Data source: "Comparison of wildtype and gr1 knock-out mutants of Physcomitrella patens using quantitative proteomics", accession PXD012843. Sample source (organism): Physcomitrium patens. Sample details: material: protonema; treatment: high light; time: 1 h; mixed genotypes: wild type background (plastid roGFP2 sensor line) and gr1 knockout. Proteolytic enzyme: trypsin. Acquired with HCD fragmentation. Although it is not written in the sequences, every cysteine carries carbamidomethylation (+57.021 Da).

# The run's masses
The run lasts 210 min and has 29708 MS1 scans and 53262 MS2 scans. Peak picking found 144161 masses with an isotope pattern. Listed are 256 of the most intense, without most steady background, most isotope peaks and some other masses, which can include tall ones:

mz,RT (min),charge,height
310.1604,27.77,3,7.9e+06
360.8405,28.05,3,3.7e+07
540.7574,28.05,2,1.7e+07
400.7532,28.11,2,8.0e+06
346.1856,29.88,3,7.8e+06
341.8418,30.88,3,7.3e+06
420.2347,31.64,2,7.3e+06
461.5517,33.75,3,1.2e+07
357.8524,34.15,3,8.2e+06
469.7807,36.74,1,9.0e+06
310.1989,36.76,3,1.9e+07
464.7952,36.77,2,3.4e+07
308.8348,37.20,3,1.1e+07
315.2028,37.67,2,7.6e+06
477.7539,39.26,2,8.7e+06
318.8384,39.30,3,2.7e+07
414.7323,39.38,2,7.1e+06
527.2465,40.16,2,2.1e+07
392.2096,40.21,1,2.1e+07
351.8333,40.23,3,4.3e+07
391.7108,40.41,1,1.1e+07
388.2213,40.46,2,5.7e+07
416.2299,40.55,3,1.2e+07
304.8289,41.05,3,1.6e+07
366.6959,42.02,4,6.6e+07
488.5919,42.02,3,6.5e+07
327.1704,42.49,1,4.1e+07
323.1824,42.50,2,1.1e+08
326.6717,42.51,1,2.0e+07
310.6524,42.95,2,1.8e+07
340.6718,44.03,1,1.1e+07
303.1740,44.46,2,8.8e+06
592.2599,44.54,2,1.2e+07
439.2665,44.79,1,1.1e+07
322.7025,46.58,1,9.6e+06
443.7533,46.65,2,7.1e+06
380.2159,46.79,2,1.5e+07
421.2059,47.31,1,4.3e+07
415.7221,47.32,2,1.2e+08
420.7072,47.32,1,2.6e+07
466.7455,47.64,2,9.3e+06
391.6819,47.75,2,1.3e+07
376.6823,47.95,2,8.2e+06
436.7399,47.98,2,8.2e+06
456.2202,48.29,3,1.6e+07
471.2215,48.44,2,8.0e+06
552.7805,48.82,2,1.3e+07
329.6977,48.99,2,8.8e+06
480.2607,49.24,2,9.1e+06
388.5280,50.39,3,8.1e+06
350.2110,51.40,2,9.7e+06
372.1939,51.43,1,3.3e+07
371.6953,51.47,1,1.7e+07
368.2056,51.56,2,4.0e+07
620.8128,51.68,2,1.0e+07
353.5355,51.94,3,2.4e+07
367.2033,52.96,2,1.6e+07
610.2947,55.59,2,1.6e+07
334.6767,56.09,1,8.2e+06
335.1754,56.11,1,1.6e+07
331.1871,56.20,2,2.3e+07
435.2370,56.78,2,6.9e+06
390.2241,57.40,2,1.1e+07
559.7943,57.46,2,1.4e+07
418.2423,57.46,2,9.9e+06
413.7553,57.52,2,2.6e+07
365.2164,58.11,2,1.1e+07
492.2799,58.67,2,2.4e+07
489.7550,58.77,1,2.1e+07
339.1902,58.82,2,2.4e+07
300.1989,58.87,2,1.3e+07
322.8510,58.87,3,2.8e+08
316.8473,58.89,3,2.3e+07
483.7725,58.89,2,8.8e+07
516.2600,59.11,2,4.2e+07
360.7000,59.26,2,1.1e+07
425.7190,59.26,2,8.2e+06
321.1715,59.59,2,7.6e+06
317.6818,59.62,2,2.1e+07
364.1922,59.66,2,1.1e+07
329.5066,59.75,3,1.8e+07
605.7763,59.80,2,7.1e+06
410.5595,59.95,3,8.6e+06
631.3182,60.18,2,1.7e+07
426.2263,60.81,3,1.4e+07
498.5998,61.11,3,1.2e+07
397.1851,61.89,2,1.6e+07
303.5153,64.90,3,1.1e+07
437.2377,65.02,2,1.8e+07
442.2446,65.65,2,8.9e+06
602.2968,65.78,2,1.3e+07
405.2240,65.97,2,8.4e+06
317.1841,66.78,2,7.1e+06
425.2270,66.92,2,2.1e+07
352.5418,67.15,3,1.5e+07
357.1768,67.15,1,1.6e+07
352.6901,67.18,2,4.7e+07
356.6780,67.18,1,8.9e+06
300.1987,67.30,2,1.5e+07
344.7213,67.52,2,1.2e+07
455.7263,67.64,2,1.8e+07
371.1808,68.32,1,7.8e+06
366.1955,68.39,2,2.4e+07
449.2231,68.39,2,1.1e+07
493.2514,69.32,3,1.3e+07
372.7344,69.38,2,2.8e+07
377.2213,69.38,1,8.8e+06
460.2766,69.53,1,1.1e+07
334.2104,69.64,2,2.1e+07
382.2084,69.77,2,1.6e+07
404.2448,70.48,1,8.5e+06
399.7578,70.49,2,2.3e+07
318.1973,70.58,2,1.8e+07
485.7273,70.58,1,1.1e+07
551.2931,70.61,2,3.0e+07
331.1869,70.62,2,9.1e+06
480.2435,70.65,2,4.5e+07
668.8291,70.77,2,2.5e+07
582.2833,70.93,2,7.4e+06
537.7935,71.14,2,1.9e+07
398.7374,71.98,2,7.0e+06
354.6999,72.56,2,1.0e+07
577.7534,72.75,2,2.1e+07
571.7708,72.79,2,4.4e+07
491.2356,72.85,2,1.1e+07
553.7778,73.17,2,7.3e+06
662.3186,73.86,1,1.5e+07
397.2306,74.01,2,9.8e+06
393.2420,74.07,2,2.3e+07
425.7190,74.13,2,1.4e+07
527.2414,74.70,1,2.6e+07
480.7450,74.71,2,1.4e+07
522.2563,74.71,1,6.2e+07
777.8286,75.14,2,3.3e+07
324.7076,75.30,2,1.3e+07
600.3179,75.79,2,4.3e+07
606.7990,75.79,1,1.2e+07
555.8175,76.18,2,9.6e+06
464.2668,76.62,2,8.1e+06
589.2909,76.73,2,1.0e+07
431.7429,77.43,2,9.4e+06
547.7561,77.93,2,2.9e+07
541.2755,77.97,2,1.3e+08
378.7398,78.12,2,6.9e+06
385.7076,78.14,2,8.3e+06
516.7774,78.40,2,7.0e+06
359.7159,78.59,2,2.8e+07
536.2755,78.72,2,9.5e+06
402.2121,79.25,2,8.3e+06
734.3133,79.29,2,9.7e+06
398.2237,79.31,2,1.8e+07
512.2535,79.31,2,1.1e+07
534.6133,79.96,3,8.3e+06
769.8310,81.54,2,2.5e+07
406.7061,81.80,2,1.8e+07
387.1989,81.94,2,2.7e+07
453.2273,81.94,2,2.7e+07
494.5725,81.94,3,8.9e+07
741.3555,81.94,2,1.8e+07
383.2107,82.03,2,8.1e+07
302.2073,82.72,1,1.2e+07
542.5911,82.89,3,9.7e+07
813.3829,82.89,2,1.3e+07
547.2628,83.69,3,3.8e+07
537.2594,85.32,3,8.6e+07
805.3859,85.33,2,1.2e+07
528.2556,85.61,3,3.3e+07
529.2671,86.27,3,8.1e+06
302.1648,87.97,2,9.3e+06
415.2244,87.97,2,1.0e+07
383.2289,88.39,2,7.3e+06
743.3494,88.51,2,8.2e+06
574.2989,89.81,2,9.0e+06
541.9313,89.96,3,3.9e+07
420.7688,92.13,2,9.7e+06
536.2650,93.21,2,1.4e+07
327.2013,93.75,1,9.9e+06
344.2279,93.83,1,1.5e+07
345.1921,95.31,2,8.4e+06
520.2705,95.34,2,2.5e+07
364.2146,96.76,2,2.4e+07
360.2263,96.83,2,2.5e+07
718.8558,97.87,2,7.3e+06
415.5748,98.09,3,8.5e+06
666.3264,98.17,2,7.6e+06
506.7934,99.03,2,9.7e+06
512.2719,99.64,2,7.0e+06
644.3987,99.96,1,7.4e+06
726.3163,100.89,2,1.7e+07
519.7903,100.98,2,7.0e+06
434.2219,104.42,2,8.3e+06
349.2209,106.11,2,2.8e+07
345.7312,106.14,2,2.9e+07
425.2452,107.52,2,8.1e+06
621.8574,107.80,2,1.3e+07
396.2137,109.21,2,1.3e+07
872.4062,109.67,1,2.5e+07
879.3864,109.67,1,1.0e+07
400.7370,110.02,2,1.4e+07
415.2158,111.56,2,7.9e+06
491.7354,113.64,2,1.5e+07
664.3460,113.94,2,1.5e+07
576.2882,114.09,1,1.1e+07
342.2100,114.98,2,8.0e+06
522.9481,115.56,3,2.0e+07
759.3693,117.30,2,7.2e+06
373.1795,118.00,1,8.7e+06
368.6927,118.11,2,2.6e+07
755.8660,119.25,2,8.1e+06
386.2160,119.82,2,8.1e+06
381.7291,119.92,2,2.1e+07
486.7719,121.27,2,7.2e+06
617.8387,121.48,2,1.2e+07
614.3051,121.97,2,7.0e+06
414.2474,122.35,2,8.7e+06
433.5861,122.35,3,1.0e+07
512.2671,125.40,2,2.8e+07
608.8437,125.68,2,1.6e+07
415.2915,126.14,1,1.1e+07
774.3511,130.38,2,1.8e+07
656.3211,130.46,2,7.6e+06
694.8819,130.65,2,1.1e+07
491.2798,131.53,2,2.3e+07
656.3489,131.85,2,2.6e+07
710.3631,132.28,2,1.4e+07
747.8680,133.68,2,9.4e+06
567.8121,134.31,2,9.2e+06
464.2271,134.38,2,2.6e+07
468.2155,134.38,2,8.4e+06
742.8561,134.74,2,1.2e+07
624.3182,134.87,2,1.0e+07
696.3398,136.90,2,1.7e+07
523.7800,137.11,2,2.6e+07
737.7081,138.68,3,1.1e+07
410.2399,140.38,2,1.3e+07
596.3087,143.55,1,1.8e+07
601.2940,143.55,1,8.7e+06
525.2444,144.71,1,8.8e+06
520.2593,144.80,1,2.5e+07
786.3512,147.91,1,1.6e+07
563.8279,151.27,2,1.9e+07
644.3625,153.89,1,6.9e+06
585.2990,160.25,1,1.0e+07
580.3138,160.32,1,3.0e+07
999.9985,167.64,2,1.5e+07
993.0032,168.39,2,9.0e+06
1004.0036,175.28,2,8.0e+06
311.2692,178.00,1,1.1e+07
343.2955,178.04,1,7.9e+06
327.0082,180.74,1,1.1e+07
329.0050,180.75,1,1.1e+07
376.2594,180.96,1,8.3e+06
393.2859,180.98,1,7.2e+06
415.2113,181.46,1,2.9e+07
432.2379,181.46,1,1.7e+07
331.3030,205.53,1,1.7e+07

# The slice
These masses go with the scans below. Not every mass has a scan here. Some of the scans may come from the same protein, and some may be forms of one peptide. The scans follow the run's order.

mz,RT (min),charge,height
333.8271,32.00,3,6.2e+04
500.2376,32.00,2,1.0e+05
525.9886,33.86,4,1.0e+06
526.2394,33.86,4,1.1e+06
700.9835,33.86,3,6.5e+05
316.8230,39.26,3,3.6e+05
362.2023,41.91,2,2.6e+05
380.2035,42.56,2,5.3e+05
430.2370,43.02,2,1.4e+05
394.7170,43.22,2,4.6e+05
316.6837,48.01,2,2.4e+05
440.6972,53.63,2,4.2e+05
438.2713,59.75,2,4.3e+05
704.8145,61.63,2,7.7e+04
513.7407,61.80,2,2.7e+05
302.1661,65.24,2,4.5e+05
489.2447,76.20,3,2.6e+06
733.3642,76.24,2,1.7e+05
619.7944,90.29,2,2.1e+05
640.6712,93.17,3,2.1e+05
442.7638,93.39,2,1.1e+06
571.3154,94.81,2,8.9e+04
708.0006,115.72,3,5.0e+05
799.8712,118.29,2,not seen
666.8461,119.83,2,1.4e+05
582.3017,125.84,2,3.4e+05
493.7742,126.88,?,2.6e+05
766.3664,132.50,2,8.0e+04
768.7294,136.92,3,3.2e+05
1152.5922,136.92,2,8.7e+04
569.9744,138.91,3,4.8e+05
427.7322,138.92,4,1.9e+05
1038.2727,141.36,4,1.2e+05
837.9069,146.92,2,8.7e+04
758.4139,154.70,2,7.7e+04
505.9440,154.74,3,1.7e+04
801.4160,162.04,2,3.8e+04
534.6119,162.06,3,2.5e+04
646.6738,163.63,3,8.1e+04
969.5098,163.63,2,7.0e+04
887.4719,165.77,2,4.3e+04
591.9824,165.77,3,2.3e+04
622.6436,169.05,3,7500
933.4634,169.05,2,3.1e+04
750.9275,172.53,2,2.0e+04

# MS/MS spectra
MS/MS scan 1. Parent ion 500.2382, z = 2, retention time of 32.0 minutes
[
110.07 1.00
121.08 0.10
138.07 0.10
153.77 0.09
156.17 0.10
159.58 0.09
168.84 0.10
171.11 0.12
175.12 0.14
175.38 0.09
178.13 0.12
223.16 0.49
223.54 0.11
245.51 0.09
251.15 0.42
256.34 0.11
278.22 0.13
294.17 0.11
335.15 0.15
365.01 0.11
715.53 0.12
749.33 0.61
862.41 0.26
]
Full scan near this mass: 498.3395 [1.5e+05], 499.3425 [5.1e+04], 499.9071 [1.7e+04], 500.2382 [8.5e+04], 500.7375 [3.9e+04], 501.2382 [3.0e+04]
Possible sequences: {"HLGEVECR": 0.99}
Protein: FG-GAP repeat-containing protein (LOC112279189, A0A2K1L4J6)
Ion assignments:
110.07	imm. H
171.11	int LG
175.12	y1
223.16	a2
251.15	b2
335.15	y2
749.33	y6
862.41	y7

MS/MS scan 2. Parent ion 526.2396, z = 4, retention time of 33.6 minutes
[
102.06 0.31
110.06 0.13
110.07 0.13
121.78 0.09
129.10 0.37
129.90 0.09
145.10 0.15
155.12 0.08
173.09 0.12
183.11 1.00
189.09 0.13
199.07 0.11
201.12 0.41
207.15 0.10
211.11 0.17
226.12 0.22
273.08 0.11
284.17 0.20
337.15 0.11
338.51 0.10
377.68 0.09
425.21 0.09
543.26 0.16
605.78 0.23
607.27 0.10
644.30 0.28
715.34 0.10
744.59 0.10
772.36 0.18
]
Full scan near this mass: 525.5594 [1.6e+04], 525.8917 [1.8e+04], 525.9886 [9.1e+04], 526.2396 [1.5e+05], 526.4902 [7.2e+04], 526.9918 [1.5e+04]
Possible sequences: {"EVEDKPQASETDGATSGDHK at M+1": 0.90}
Protein: Uncharacterized protein (LOC112281545, A9TQB2)
Ion assignments:
102.06	a1
110.07	imm. H
129.10	y1-H2O
201.12	a2
211.11	b2-H2O
284.17	y2
377.68	y8-H2O^2+
543.26	y5
644.30	y6
715.34	y7
772.36	y8

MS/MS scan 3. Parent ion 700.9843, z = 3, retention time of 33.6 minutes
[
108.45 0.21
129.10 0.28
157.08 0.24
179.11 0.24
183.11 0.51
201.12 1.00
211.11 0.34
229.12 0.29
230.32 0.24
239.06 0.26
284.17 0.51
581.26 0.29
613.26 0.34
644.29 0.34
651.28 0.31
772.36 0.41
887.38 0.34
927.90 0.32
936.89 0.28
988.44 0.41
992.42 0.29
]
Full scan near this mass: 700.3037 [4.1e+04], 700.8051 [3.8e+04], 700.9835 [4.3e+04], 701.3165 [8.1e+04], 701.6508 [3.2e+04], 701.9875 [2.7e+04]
Possible sequences: {"EVEDKPQASETDGATSGDHK": 0.90}
Protein: Uncharacterized protein (LOC112281545, A9TQB2)
Ion assignments:
129.10	y1-H2O
201.12	a2
211.11	b2-H2O
229.12	b2
284.17	y2
644.29	y6
772.36	y8
887.38	y9
927.90	y18-H2O^2+
988.44	y10

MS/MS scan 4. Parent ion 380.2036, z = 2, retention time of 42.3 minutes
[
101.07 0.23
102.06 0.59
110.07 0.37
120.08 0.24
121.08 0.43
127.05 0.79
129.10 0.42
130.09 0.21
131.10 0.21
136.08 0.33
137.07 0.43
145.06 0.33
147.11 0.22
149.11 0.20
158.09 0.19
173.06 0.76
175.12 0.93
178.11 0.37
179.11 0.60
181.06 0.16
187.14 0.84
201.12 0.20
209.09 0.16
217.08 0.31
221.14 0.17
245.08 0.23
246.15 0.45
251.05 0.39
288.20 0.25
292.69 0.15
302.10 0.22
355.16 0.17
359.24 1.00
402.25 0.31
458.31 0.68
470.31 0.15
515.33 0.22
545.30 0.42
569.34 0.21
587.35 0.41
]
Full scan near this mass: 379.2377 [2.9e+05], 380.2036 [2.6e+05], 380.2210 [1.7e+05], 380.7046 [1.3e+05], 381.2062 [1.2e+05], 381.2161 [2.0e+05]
Possible sequences: {"GDEVLAR": 0.99}
Protein: Uncharacterized protein (LOC112284824, A0A2K1KBK5)
Ion assignments:
102.06	imm. E
145.06	a2
158.09	y1-NH3
173.06	b2
175.12	y1
221.14	y4-NH3^2+
246.15	y2
302.10	b3
359.24	y3
458.31	y4
569.34	y5-H2O
587.35	y5

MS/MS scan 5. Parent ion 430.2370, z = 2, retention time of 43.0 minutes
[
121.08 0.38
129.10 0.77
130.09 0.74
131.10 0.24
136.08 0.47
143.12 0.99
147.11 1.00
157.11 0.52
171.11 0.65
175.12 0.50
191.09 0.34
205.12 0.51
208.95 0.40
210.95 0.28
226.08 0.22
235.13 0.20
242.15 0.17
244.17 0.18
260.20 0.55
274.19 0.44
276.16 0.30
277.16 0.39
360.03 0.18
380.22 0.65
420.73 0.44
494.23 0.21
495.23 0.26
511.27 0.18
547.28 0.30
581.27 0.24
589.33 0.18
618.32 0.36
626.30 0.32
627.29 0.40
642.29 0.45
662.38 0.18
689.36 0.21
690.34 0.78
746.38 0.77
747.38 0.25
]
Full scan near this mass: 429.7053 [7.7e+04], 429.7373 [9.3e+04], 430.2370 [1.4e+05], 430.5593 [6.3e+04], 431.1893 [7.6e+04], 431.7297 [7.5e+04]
Possible sequences: {"IGAASEVGR": 0.99}
Protein: mannose-6-phosphate isomerase (LOC112283906, A0A2K1KFL2)
Ion assignments:
143.12	a2
171.11	b2
175.12	y1
242.15	b3
547.28	y5
618.32	y6
689.36	y7
746.38	y8

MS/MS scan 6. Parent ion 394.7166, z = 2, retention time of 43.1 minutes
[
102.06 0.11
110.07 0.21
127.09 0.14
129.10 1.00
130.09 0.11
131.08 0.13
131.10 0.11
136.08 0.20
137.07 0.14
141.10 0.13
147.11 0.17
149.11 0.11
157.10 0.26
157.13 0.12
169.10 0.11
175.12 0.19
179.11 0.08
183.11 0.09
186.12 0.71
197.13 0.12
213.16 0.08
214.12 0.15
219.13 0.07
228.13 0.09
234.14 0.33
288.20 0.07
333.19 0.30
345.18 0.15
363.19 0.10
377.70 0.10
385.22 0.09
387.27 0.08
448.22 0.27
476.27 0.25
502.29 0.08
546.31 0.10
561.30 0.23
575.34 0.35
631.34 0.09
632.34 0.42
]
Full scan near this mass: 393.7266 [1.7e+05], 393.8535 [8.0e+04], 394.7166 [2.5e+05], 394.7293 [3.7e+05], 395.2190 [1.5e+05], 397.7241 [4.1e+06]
Possible sequences: {"GVAIDGTR": 0.90}
Protein: Glucose-6-phosphate isomerase (LOC112282436, A9S1G3)
Ion assignments:
129.10	a2
157.10	b2
175.12	y1
228.13	b3
333.19	y3
448.22	y4
561.30	y5
632.34	y6

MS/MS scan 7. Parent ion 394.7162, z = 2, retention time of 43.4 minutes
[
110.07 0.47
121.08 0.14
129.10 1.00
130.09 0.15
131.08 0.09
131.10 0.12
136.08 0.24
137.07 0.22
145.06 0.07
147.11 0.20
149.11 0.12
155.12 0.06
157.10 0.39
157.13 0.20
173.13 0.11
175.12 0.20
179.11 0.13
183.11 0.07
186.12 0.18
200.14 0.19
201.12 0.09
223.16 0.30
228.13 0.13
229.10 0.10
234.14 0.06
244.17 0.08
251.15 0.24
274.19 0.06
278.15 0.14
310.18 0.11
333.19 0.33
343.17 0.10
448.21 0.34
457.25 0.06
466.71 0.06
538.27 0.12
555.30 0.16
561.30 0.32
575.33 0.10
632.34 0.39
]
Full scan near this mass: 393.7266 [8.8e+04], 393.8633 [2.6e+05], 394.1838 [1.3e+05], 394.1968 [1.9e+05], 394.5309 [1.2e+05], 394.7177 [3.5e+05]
Same precursor as scan 6 and at about the same time. Recurring here: that scan's b2, b3, y1, y3, y4, y5 and y6.
Possible sequences: {"GVAIDGTR": 0.85}
Protein: Glucose-6-phosphate isomerase (LOC112282436, A9S1G3)
Ion assignments:
129.10	a2
157.10	b2
175.12	y1
200.14	a3
228.13	b3
333.19	y3
448.21	y4
561.30	y5
632.34	y6

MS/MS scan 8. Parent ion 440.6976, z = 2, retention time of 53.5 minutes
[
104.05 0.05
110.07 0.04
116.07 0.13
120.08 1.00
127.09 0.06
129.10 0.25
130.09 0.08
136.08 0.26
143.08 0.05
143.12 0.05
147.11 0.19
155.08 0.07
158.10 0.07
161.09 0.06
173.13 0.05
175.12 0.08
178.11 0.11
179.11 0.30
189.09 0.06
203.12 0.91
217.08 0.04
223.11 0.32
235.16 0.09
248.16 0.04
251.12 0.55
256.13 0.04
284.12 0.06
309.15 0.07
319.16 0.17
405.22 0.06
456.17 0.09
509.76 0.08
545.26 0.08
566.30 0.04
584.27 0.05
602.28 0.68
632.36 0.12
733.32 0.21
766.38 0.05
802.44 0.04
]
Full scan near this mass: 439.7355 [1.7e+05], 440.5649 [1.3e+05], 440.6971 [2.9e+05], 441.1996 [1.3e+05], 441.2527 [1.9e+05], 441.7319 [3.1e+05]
Possible sequences: {"FMGPEGDK": 0.98}
Protein: Hydroperoxide lyase (hpl, Q8L6G1)
Ion assignments:
104.05	imm. M
120.08	imm. F
127.09	int GP-CO
129.10	y1-H2O
130.09	y1-NH3
147.11	y1
155.08	int GP
251.12	a2
284.12	int GPE
319.16	y3
545.26	y5
584.27	y6-H2O
602.28	y6
733.32	y7

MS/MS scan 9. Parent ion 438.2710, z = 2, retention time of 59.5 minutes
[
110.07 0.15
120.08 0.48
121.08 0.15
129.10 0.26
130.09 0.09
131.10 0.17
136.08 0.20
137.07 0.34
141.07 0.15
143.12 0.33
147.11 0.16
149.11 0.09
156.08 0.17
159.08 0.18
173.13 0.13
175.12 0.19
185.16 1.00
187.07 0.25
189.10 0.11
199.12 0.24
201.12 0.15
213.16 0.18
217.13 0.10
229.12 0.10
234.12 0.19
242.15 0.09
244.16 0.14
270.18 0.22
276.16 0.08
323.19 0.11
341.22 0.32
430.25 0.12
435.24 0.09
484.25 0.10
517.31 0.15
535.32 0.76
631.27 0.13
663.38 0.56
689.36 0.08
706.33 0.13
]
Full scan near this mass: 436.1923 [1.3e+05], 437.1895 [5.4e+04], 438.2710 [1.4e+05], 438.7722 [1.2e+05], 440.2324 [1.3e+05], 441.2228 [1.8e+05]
Possible sequences: {"VIGAPPPPK": 0.99}
Protein: Uncharacterized protein (LOC112276646, A0A2K1IFE8)
Ion assignments:
129.10	y1-H2O
130.09	y1-NH3
147.11	y1
185.16	a2
213.16	b2
242.15	int IGA
244.16	y2
270.18	b3
341.22	b4
517.31	b6-H2O
535.32	b6
663.38	y7

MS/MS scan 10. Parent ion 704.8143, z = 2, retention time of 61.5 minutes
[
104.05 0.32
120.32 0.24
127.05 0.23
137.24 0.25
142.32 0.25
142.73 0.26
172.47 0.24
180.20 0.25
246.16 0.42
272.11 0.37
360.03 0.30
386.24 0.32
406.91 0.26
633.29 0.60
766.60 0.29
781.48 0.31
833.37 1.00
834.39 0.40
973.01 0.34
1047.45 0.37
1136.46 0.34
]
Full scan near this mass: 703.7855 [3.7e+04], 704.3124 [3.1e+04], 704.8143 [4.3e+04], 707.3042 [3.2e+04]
Possible sequences: {"MGTADVEAGSQDAR at M+1": 0.90}
Protein: Water stress and hypersensitive response domain-containing protein (LOC112274594, A0A2K1IRI2)
Ion assignments:
104.05	imm. M
246.16	y2
272.11	b3-H2O
633.29	y6
833.37	y8
1047.45	b11

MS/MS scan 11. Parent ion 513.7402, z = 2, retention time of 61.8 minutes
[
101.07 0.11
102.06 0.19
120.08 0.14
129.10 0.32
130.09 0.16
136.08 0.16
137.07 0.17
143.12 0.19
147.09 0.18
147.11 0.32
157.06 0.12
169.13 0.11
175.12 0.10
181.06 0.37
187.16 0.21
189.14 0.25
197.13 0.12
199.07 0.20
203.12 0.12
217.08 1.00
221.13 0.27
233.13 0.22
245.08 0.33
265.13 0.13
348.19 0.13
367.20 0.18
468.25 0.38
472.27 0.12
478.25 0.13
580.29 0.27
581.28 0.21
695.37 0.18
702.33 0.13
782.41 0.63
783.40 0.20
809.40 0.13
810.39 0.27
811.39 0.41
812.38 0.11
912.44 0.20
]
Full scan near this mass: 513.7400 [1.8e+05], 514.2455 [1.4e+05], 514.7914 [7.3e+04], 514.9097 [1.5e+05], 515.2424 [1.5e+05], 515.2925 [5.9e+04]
Possible sequences: {"DESNITGYK": 0.98}
Protein: CASP-like protein UU3 (PHYPADRAFT_233235, A9SG36)
Ion assignments:
102.06	imm. E
129.10	y1-H2O
130.09	y1-NH3
136.08	imm. Y
147.11	y1
217.08	a2
245.08	b2
348.19	y6^2+
367.20	y3
468.25	y4
695.37	y6
782.41	y7

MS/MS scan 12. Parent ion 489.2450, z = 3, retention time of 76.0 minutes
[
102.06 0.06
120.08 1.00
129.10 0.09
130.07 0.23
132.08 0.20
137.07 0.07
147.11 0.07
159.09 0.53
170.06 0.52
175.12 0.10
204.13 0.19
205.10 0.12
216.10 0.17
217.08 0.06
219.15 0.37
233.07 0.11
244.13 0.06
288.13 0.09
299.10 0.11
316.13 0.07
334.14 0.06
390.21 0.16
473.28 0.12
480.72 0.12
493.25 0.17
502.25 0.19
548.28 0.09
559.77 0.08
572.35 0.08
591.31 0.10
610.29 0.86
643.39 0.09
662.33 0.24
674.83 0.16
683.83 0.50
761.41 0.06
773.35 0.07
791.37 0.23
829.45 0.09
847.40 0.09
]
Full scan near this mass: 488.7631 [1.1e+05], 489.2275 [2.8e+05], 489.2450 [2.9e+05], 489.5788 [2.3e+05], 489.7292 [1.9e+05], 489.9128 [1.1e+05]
Possible sequences: {"VFTDRPNEFNAR": 0.99}
Protein: Hydroperoxide lyase (hpl, Q8L6G1)
Ion assignments:
102.06	imm. E
120.08	imm. F
175.12	y1
217.08	int TD
219.15	a2
493.25	y8-H2O^2+
502.25	y8^2+
559.77	y9^2+
610.29	y10^2+
674.83	y11-H2O^2+
683.83	y11^2+
847.40	y7
Further peaks fit a co-eluting peptide: WENSAWGK [z=2] - y1 147.11, y2 204.13, b2 316.13, y3 390.21, y5 548.28, y6 662.33, y7 791.37

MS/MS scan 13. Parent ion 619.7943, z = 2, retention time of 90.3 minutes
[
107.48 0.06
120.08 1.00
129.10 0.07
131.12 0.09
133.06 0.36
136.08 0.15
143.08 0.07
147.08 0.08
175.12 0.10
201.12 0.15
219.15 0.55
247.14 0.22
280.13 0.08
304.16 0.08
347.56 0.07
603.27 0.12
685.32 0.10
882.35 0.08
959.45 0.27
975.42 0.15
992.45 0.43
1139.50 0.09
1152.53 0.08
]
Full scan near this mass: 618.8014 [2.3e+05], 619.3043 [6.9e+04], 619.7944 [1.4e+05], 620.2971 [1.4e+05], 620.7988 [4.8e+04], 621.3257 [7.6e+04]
Possible sequences: {"VFTDRPNEFN": 0.80}
Protein: Hydroperoxide lyase (hpl, Q8L6G1), if the peptide is right
Ion assignments:
120.08	imm. F
133.06	y1
219.15	a2
247.14	b2
280.13	y2
959.45	b8
975.42	y8-NH3
992.45	y8
1139.50	y9

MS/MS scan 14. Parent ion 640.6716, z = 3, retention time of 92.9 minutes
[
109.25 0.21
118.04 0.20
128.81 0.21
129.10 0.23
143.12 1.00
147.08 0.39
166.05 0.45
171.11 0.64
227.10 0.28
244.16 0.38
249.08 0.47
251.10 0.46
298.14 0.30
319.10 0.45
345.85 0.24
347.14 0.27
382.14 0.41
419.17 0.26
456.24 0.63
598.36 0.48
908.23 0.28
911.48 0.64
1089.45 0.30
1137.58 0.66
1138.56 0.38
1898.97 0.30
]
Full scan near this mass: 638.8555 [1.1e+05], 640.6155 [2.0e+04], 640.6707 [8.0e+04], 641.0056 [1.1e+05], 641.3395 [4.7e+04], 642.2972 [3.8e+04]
Possible sequences: {"AVTPAETLPEPSEPEKPK": 0.90}
Protein: Uncharacterized protein (LOC112281545, A9TQB2)
Ion assignments:
129.10	y1-H2O
143.12	a2
171.11	b2
227.10	int PE
244.16	y2
298.14	int PAE
456.24	y8^2+
598.36	y5
911.48	y8
1137.58	y10

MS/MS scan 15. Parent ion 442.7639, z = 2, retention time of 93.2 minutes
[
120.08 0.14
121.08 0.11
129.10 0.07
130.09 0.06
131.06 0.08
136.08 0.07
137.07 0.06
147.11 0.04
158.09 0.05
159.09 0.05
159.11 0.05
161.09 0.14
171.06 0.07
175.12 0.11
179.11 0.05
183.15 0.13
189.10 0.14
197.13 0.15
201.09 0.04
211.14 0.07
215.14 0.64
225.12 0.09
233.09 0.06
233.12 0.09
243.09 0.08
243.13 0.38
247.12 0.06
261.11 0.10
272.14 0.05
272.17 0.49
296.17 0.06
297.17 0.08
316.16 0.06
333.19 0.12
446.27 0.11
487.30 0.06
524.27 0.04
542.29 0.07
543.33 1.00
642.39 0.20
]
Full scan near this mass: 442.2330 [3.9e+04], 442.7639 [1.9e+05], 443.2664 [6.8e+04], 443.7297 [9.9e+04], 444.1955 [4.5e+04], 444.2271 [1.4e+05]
Possible sequences: {"EIVPLTGR": 0.99}
Protein: Hydroperoxide lyase (hpl, Q8L6G1)
Ion assignments:
158.09	y1-NH3
175.12	y1
183.15	int PL-CO
197.13	int VP
211.14	int PL
215.14	a2
225.12	b2-H2O
243.13	b2
272.17	y5^2+
316.16	y3-NH3
333.19	y3
446.27	y4
543.33	y5
642.39	y6

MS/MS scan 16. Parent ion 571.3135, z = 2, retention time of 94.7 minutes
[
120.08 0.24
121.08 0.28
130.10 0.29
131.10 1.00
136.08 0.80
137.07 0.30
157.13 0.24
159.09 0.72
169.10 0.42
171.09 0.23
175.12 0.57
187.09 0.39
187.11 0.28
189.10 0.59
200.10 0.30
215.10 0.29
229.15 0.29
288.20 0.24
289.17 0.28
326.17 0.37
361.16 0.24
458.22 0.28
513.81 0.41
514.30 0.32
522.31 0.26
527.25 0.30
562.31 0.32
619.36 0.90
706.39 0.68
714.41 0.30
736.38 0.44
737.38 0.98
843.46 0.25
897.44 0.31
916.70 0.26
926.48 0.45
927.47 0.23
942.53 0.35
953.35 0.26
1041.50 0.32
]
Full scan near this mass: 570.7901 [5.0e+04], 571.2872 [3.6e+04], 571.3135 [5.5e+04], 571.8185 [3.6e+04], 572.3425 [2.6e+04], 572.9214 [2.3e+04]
Possible sequences: {"QAVETVPELR": 0.99}
Protein: mannose-6-phosphate isomerase (LOC112283906, A0A2K1KFL2)
Ion assignments:
175.12	y1
200.10	b2
288.20	y2
514.30	y4
562.31	precursor-H2O^2+
714.41	y6
843.46	y7
942.53	y8

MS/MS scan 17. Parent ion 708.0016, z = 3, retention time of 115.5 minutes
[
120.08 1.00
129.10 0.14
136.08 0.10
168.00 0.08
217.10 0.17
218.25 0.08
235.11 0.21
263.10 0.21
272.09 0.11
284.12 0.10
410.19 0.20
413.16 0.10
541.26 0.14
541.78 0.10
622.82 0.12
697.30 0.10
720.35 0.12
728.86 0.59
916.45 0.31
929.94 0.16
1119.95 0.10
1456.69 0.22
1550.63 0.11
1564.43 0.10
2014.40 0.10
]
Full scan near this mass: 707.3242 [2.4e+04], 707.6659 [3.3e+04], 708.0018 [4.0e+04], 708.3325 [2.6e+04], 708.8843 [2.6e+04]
Possible sequences: {"FDDSSIPDAEKPVCGDLQK at M+1": 0.90}
Protein: Hydroperoxide lyase (hpl, Q8L6G1)
Ion assignments:
120.08	imm. F
129.10	y1-H2O
235.11	a2
263.10	b2
413.16	int PDAE
541.26	int PDAEK
622.82	y11^2+
728.86	y13^2+
916.45	y8
929.94	y17^2+
1456.69	y13

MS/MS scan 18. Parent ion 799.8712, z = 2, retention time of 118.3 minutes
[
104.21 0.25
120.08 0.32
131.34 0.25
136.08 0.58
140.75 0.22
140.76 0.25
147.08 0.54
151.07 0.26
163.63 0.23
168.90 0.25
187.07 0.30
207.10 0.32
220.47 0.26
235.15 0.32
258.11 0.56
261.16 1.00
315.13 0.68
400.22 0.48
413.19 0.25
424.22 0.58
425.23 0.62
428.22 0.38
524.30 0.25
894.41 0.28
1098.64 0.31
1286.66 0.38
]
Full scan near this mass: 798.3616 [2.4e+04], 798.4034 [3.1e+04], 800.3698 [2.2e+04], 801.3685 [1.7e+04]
Possible sequences: {"DAAGLPAPQEANADAST": 0.90}
Protein: NAD(P)H-quinone oxidoreductase subunit N, chloroplastic (LOC112279941, A0A2K1KUL0)
Ion assignments:
187.07	b2
207.10	y2
258.11	b3
315.13	b4
400.22	a5
428.22	b5

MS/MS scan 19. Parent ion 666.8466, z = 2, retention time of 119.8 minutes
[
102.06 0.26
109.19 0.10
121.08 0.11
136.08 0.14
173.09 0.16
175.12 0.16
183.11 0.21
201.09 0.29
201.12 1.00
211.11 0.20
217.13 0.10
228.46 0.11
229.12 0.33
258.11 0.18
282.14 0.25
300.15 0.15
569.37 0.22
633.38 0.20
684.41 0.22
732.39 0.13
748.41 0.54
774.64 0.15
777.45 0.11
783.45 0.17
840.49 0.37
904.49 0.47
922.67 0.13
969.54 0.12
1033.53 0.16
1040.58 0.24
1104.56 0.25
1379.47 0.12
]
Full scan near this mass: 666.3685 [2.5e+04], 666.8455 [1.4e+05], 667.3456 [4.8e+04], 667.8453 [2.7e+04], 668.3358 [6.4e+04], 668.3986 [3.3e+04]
Possible sequences: {"EVAEGVDIM[Oxidation]VVR": 0.99}
Protein: 3-isopropylmalate dehydrogenase (LOC112274636, A0A2K1IMW2)
Ion assignments:
102.06	a1
173.09	int AE-CO
175.12	y1
201.09	int AE
201.12	a2
211.11	b2-H2O
229.12	b2
258.11	int AEG
282.14	b3-H2O
300.15	b3
569.37	y5-CH4SO
633.38	y5
684.41	y6-CH4SO
748.41	y6
840.49	y8-CH4SO
904.49	y8
1033.53	y9
1040.58	y10-CH4SO
1104.56	y10

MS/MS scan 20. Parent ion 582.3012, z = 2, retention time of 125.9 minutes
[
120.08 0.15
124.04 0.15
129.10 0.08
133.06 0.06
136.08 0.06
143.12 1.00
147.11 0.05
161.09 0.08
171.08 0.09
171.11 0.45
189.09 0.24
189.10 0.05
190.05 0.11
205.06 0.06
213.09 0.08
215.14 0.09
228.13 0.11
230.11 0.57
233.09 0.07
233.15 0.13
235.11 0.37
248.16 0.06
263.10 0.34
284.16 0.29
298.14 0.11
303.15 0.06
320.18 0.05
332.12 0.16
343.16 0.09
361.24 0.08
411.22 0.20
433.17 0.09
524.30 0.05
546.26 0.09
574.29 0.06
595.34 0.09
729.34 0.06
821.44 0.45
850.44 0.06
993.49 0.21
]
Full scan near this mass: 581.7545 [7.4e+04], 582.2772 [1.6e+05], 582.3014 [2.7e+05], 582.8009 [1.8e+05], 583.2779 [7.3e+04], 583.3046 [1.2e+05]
Possible sequences: {"GLGDPEAYLTK": 0.99}
Protein: NAD(P)H-quinone oxidoreductase subunit N, chloroplastic (LOC112279941, A0A2K1KUL0)
Ion assignments:
129.10	y1-H2O
136.08	imm. Y
143.12	a2
147.11	y1
171.11	b2
213.09	int DP
215.14	int LT
228.13	b3
235.11	int AY
248.16	y2
298.14	int PEA
343.16	b4
361.24	y3
411.22	y7^2+
524.30	y4
595.34	y5
821.44	y7
993.49	y9

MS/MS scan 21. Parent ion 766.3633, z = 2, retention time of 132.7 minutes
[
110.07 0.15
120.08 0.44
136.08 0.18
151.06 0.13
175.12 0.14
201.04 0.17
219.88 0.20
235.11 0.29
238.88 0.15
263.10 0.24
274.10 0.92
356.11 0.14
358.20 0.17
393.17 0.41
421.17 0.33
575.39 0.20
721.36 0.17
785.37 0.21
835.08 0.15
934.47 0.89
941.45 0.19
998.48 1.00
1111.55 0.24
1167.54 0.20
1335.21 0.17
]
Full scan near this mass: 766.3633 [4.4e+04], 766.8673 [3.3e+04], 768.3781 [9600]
Possible sequences: {"TGDFLGGVNYM[Oxidation]VSR": 0.90}
Protein: Hydroperoxide lyase (hpl, Q8L6G1)
Ion assignments:
120.08	imm. F
136.08	imm. Y
175.12	y1
235.11	int DF-CO
263.10	int DF
274.10	b3
393.17	a4
421.17	b4
721.36	y6-CH4SO
785.37	y6
934.47	y9-CH4SO
941.45	y8
998.48	y9
1111.55	y10

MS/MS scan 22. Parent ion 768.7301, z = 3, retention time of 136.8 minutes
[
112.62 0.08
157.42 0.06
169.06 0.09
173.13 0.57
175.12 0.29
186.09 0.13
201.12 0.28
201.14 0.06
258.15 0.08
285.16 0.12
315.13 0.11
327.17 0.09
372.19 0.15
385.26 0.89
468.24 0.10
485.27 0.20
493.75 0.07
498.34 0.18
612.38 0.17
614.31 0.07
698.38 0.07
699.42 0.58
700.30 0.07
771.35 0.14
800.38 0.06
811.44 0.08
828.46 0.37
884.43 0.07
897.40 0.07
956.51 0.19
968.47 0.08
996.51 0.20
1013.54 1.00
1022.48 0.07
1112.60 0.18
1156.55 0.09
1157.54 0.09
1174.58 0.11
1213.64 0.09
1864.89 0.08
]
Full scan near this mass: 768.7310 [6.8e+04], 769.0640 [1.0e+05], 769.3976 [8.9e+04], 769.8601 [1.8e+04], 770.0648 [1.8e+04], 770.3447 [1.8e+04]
Possible sequences: {"SLGNIETTSTSTVGQESNLPLR": 0.99}
Protein: Hydroperoxide lyase (hpl, Q8L6G1)
Ion assignments:
173.13	a2
175.12	y1
186.09	int GQ
201.12	b2
258.15	b3
285.16	int LGN
315.13	int GQE
372.19	b4
385.26	y3
468.24	b5-NH3
485.27	b5
498.34	y4
612.38	y5
614.31	b6
699.42	y6
811.44	y7-NH3
828.46	y7
956.51	y8
996.51	y9-NH3
1013.54	y9
1112.60	y10
1174.58	b12-H2O
1213.64	y11

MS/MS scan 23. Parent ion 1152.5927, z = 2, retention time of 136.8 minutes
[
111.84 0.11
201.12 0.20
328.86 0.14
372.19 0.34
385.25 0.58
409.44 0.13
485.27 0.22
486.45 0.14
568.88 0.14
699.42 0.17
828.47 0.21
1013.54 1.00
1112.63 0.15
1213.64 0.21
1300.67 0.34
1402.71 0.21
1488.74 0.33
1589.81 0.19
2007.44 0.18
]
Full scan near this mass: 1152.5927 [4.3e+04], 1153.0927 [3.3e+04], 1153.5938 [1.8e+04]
Same neutral mass as scan 22, at another charge and at about the same time. The peaks in common include scan 22's b2, b4, b5, y3, y6, y7, y9 and y11.
Possible sequences: {"SLGNIETTSTSTVGQESNLPLR": 0.99}
Protein: Hydroperoxide lyase (hpl, Q8L6G1)
Ion assignments:
201.12	b2
372.19	b4
385.25	y3
485.27	b5
699.42	y6
828.47	y7
1013.54	y9
1112.63	y10
1213.64	y11
1300.67	y12
1488.74	y14
1589.81	y15

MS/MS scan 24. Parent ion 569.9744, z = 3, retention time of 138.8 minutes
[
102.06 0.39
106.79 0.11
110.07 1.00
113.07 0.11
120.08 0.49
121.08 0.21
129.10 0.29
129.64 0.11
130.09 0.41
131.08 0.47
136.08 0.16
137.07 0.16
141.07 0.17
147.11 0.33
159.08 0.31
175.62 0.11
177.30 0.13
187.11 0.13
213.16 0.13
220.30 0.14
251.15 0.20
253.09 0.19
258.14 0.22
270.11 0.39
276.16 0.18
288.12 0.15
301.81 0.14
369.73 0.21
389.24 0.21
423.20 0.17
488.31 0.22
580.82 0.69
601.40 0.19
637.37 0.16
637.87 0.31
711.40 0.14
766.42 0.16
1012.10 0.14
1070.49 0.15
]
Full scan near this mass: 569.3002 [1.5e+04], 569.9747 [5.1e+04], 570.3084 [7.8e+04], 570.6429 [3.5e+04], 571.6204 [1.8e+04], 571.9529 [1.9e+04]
Possible sequences: {"ASEFIHDVAHIVLEK": 0.99}
Protein: Uncharacterized protein (LOC112281545, A9TQB2)
Ion assignments:
102.06	imm. E
110.07	imm. H
120.08	imm. F
129.10	y1-H2O
130.09	y1-NH3
131.08	a2
141.07	b2-H2O
147.11	y1
159.08	b2
213.16	int IV
251.15	int IH
253.09	int HD
258.14	y2-H2O
270.11	b3-H2O
276.16	y2
288.12	b3
369.73	y6^2+
389.24	y3
423.20	int HDVA
488.31	y4
580.82	y10^2+
601.40	y5
637.37	y11^2+
766.42	y13-H2O^2+

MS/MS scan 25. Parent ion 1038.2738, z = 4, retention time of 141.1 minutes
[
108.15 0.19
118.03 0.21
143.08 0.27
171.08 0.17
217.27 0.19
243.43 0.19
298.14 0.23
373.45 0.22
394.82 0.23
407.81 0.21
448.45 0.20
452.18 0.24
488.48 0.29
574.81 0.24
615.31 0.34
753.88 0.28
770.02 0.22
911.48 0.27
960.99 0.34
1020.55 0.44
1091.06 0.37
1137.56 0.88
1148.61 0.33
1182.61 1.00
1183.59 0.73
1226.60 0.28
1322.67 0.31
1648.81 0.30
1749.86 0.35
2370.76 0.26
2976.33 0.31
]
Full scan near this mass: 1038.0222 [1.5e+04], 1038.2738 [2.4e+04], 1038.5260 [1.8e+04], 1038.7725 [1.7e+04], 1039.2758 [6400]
Possible sequences: {"AAAENITHVLQSSTTSSSPSPYAVTPAETLPEPSEPEKPK at M+1": 0.60}
Protein: Uncharacterized protein (LOC112281545, A9TQB2), if the peptide is right
Ion assignments:
143.08	b2
298.14	int PAE
574.81	b11^2+
615.31	int PSPYAV
753.88	b15-H2O^2+
911.48	y8
1020.55	b10
1137.56	y10
1148.61	b11
1182.61	y22^2+
1322.67	b13
1749.86	y16

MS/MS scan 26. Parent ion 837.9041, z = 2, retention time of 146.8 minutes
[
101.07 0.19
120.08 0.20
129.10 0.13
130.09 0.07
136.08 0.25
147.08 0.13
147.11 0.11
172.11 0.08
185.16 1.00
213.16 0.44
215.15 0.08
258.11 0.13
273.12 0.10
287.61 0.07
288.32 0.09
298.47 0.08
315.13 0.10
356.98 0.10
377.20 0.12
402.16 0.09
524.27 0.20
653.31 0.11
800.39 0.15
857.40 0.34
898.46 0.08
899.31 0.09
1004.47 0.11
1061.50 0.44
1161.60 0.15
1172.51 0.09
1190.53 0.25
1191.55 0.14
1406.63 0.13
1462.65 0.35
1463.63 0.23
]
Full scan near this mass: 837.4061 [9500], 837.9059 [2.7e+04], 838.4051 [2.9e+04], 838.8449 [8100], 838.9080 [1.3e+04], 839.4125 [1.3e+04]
Possible sequences: {"LVGSQEGFGFEFTEK": 0.99}
Protein: 3-isopropylmalate dehydrogenase (LOC112274636, A0A2K1IMW2)
Ion assignments:
101.07	imm. Q
120.08	imm. F
129.10	y1-H2O
130.09	y1-NH3
147.11	y1
185.16	a2
213.16	b2
258.11	int QE
273.12	int GSQ
315.13	int QEG
377.20	y3
402.16	int GSQE
524.27	y4
653.31	y5
800.39	y6
857.40	y7
1004.47	y8
1061.50	y9
1172.51	y10-H2O
1190.53	y10
1462.65	y13

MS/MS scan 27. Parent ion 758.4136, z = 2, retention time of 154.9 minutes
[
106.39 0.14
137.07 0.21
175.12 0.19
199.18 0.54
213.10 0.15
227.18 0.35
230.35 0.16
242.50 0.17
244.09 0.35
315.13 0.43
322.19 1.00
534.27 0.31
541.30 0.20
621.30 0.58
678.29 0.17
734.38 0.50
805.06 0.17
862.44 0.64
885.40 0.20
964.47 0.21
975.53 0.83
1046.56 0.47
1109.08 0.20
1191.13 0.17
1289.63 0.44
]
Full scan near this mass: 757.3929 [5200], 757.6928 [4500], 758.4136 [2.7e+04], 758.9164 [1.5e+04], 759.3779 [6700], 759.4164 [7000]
Possible sequences: {"LLDQALQISPDFR": 0.99}
Protein: Mitochondrial fission 1 protein (LOC112294070, A9SDS1)
Ion assignments:
175.12	y1
199.18	a2
227.18	b2
244.09	int DQ
315.13	int DQA
322.19	y2
534.27	y4
541.30	b5
621.30	y5
734.38	y6
862.44	y7
975.53	y8
1046.56	y9

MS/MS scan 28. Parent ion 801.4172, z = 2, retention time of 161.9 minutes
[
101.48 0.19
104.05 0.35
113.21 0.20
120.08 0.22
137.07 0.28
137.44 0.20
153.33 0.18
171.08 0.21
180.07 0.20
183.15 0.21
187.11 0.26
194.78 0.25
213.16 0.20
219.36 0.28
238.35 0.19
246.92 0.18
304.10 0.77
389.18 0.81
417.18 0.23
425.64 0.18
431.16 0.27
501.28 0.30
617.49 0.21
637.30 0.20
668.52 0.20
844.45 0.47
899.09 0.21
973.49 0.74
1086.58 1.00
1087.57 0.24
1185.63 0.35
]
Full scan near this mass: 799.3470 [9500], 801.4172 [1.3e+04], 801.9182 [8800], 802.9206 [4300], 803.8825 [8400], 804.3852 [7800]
Possible sequences: {"MGDIVLETLEASRPA": 0.99}
Protein: 3-isopropylmalate dehydrogenase (LOC112274636, A0A2K1IMW2)
Ion assignments:
104.05	imm. M
187.11	y2
213.16	int IV
304.10	b3
389.18	a4
417.18	b4
501.28	y5
844.45	y8
973.49	y9
1086.58	y10
1185.63	y11

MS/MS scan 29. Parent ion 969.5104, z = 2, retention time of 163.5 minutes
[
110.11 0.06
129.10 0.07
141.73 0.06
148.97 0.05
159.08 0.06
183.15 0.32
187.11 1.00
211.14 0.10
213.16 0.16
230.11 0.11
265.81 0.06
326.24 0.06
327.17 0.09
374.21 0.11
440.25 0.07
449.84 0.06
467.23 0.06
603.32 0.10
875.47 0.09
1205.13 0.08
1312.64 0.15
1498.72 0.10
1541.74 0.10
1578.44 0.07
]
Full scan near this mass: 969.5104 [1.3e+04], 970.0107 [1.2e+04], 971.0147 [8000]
Possible sequences: {"TGAPIYIEEM[Oxidation]LHVAPIPA": 0.90}
Protein: Hydroperoxide lyase (hpl, Q8L6G1)
Ion assignments:
159.08	b2
183.15	int PI-CO
187.11	y2
211.14	int PI
230.11	b3
327.17	b4
374.21	int PIY
440.25	b5
603.32	b6

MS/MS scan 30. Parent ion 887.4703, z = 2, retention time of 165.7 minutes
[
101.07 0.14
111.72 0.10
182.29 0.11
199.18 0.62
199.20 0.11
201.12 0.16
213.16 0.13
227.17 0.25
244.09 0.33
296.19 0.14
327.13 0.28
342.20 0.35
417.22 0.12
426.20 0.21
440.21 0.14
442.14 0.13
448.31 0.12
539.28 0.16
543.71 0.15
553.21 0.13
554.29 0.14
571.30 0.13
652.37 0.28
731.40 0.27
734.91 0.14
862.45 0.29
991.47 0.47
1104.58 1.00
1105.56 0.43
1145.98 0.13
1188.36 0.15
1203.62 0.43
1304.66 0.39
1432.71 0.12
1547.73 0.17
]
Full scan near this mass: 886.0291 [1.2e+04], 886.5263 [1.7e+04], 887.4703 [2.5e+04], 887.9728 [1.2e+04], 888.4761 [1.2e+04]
Possible sequences: {"LLDQTVLEMNEDLIK": 0.99}
Protein: Uncharacterized protein (LOC112284824, A0A2K1KBK5)
Ion assignments:
101.07	imm. Q
199.18	a2
201.12	int TV
213.16	int VL
227.17	b2
244.09	int DQ
342.20	b3
554.29	b5-NH3
571.30	b5
652.37	b6-H2O
731.40	y6
862.45	y7
991.47	y8
1104.58	y9
1203.62	y10
1304.66	y11
1432.71	y12

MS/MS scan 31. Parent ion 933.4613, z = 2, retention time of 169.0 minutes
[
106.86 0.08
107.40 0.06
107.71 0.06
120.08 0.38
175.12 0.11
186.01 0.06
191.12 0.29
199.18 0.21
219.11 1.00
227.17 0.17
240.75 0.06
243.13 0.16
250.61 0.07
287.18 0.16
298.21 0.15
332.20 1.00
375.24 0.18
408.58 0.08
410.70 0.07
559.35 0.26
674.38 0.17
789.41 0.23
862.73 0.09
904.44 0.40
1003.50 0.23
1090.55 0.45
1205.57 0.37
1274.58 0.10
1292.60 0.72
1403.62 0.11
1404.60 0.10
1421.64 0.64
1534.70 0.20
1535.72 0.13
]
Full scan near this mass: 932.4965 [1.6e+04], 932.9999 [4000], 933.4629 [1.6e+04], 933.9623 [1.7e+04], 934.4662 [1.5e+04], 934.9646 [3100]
Possible sequences: {"FALLESDSVDDDLASLR": 0.99}
Protein: Uncharacterized protein (LOC112284824, A0A2K1KBK5)
Ion assignments:
120.08	imm. F
175.12	y1
191.12	a2
199.18	int LL-CO
219.11	b2
227.17	int LL
243.13	int LE
298.21	int ALL
332.20	b3
375.24	y3
559.35	y5
674.38	y6
789.41	y7
904.44	y8
1003.50	y9
1090.55	y10
1205.57	y11
1274.58	y12-H2O
1292.60	y12
1403.62	y13-H2O
1404.60	y13-NH3
1421.64	y13

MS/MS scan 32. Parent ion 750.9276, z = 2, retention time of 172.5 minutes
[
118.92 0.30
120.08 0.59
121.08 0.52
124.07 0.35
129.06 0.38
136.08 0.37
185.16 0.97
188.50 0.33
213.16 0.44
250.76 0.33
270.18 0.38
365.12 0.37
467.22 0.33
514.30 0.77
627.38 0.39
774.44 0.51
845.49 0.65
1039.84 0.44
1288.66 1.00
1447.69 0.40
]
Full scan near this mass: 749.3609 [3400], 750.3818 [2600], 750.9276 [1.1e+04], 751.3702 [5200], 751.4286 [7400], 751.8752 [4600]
Possible sequences: {"VLGADSLAFLPLER": 0.90}
Protein: amidophosphoribosyltransferase (LOC112280272, A0A2K1KWS4)
Ion assignments:
120.08	imm. F
185.16	a2
213.16	b2
270.18	b3
514.30	y4
627.38	y5
774.44	y6
845.49	y7
1288.66	y12

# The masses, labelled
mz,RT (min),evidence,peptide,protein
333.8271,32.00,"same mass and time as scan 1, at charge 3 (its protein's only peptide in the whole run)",HLGEVECR,FG-GAP repeat-containing protein (A0A2K1L4J6) (rests on one peptide)
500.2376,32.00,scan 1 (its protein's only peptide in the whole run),HLGEVECR,FG-GAP repeat-containing protein (A0A2K1L4J6) (rests on one peptide)
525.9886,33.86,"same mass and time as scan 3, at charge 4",EVEDKPQASETDGATSGDHK,Uncharacterized protein (A9TQB2)
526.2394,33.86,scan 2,EVEDKPQASETDGATSGDHK at M+1,Uncharacterized protein (A9TQB2)
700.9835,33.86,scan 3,EVEDKPQASETDGATSGDHK,Uncharacterized protein (A9TQB2)
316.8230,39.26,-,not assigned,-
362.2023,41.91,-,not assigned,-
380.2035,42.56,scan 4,GDEVLAR,Uncharacterized protein (A0A2K1KBK5)
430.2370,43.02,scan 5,IGAASEVGR,mannose-6-phosphate isomerase (A0A2K1KFL2)
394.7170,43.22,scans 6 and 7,GVAIDGTR,Glucose-6-phosphate isomerase (A9S1G3)
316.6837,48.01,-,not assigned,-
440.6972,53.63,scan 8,FMGPEGDK,hpl
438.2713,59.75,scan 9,VIGAPPPPK,Uncharacterized protein (A0A2K1IFE8)
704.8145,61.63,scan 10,MGTADVEAGSQDAR at M+1,Water stress and hypersensitive response domain-containing protein (A0A2K1IRI2)
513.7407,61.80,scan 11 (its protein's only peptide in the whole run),DESNITGYK,PHYPADRAFT_233235 (rests on one peptide)
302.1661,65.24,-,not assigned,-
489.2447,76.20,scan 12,VFTDRPNEFNAR,hpl
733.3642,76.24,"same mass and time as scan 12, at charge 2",VFTDRPNEFNAR,hpl
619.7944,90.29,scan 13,VFTDRPNEFN (uncertain),"hpl, if the peptide is right"
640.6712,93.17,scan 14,AVTPAETLPEPSEPEKPK,Uncharacterized protein (A9TQB2)
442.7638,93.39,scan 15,EIVPLTGR,hpl
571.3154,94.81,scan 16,QAVETVPELR,mannose-6-phosphate isomerase (A0A2K1KFL2)
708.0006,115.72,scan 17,FDDSSIPDAEKPVCGDLQK at M+1,hpl
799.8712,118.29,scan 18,DAAGLPAPQEANADAST,"NAD(P)H-quinone oxidoreductase subunit N, chloroplastic (A0A2K1KUL0)"
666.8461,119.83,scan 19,EVAEGVDIM[Oxidation]VVR,3-isopropylmalate dehydrogenase (A0A2K1IMW2)
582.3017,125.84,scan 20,GLGDPEAYLTK,"NAD(P)H-quinone oxidoreductase subunit N, chloroplastic (A0A2K1KUL0)"
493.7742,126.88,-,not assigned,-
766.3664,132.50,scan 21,TGDFLGGVNYM[Oxidation]VSR,hpl
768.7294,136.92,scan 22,SLGNIETTSTSTVGQESNLPLR,hpl
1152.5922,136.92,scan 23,SLGNIETTSTSTVGQESNLPLR,hpl
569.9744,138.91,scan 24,ASEFIHDVAHIVLEK,Uncharacterized protein (A9TQB2)
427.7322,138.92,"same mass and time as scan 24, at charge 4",ASEFIHDVAHIVLEK,Uncharacterized protein (A9TQB2)
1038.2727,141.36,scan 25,AAAENITHVLQSSTTSSSPSPYAVTPAETLPEPSEPEKPK at M+1 (uncertain),"Uncharacterized protein (A9TQB2), if the peptide is right"
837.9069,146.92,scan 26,LVGSQEGFGFEFTEK,3-isopropylmalate dehydrogenase (A0A2K1IMW2)
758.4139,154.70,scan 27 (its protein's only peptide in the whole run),LLDQALQISPDFR,Mitochondrial fission 1 protein (A9SDS1) (rests on one peptide)
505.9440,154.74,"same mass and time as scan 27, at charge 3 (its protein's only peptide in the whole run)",LLDQALQISPDFR,Mitochondrial fission 1 protein (A9SDS1) (rests on one peptide)
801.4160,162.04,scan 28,MGDIVLETLEASRPA,3-isopropylmalate dehydrogenase (A0A2K1IMW2)
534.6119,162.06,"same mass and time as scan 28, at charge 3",MGDIVLETLEASRPA,3-isopropylmalate dehydrogenase (A0A2K1IMW2)
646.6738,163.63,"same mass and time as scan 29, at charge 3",TGAPIYIEEM[Oxidation]LHVAPIPA,hpl
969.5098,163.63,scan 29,TGAPIYIEEM[Oxidation]LHVAPIPA,hpl
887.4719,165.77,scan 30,LLDQTVLEMNEDLIK,Uncharacterized protein (A0A2K1KBK5)
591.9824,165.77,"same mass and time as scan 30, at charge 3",LLDQTVLEMNEDLIK,Uncharacterized protein (A0A2K1KBK5)
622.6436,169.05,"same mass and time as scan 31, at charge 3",FALLESDSVDDDLASLR,Uncharacterized protein (A0A2K1KBK5)
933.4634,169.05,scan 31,FALLESDSVDDDLASLR,Uncharacterized protein (A0A2K1KBK5)
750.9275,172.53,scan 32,VLGADSLAFLPLER,amidophosphoribosyltransferase (A0A2K1KWS4)

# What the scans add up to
- Scans 2, 3, 14 and 24: 3 peptides of Uncharacterized protein (LOC112281545, A9TQB2). These scans cover residues 21-55 and 176-193 of its 196 residues. Scan 25 may belong here too.
- Scans 4, 30 and 31: 3 peptides of Uncharacterized protein (LOC112284824, A0A2K1KBK5). These scans cover residues 130-144, 184-190 and 299-315 of its 365 residues.
- Scans 5 and 16: 2 peptides of mannose-6-phosphate isomerase (LOC112283906, A0A2K1KFL2). These scans cover residues 16-24 and 152-161 of its 430 residues.
- Scans 8, 12, 15, 17, 21, 22, 23 and 29: 7 peptides of Hydroperoxide lyase (hpl, Q8L6G1). These scans cover residues 49-70, 244-262, 274-291, 429-442, 446-457, 459-466 and 493-500 of its 532 residues. Scan 13 may belong here too.
- Scans 18 and 20: 2 peptides of NAD(P)H-quinone oxidoreductase subunit N, chloroplastic (LOC112279941, A0A2K1KUL0). These scans cover residues 145-155 and 239-255 of its 255 residues.
- Scans 19, 26 and 28: 3 peptides of 3-isopropylmalate dehydrogenase (LOC112274636, A0A2K1IMW2). These scans cover residues 87-101, 183-194 and 408-422 of its 426 residues.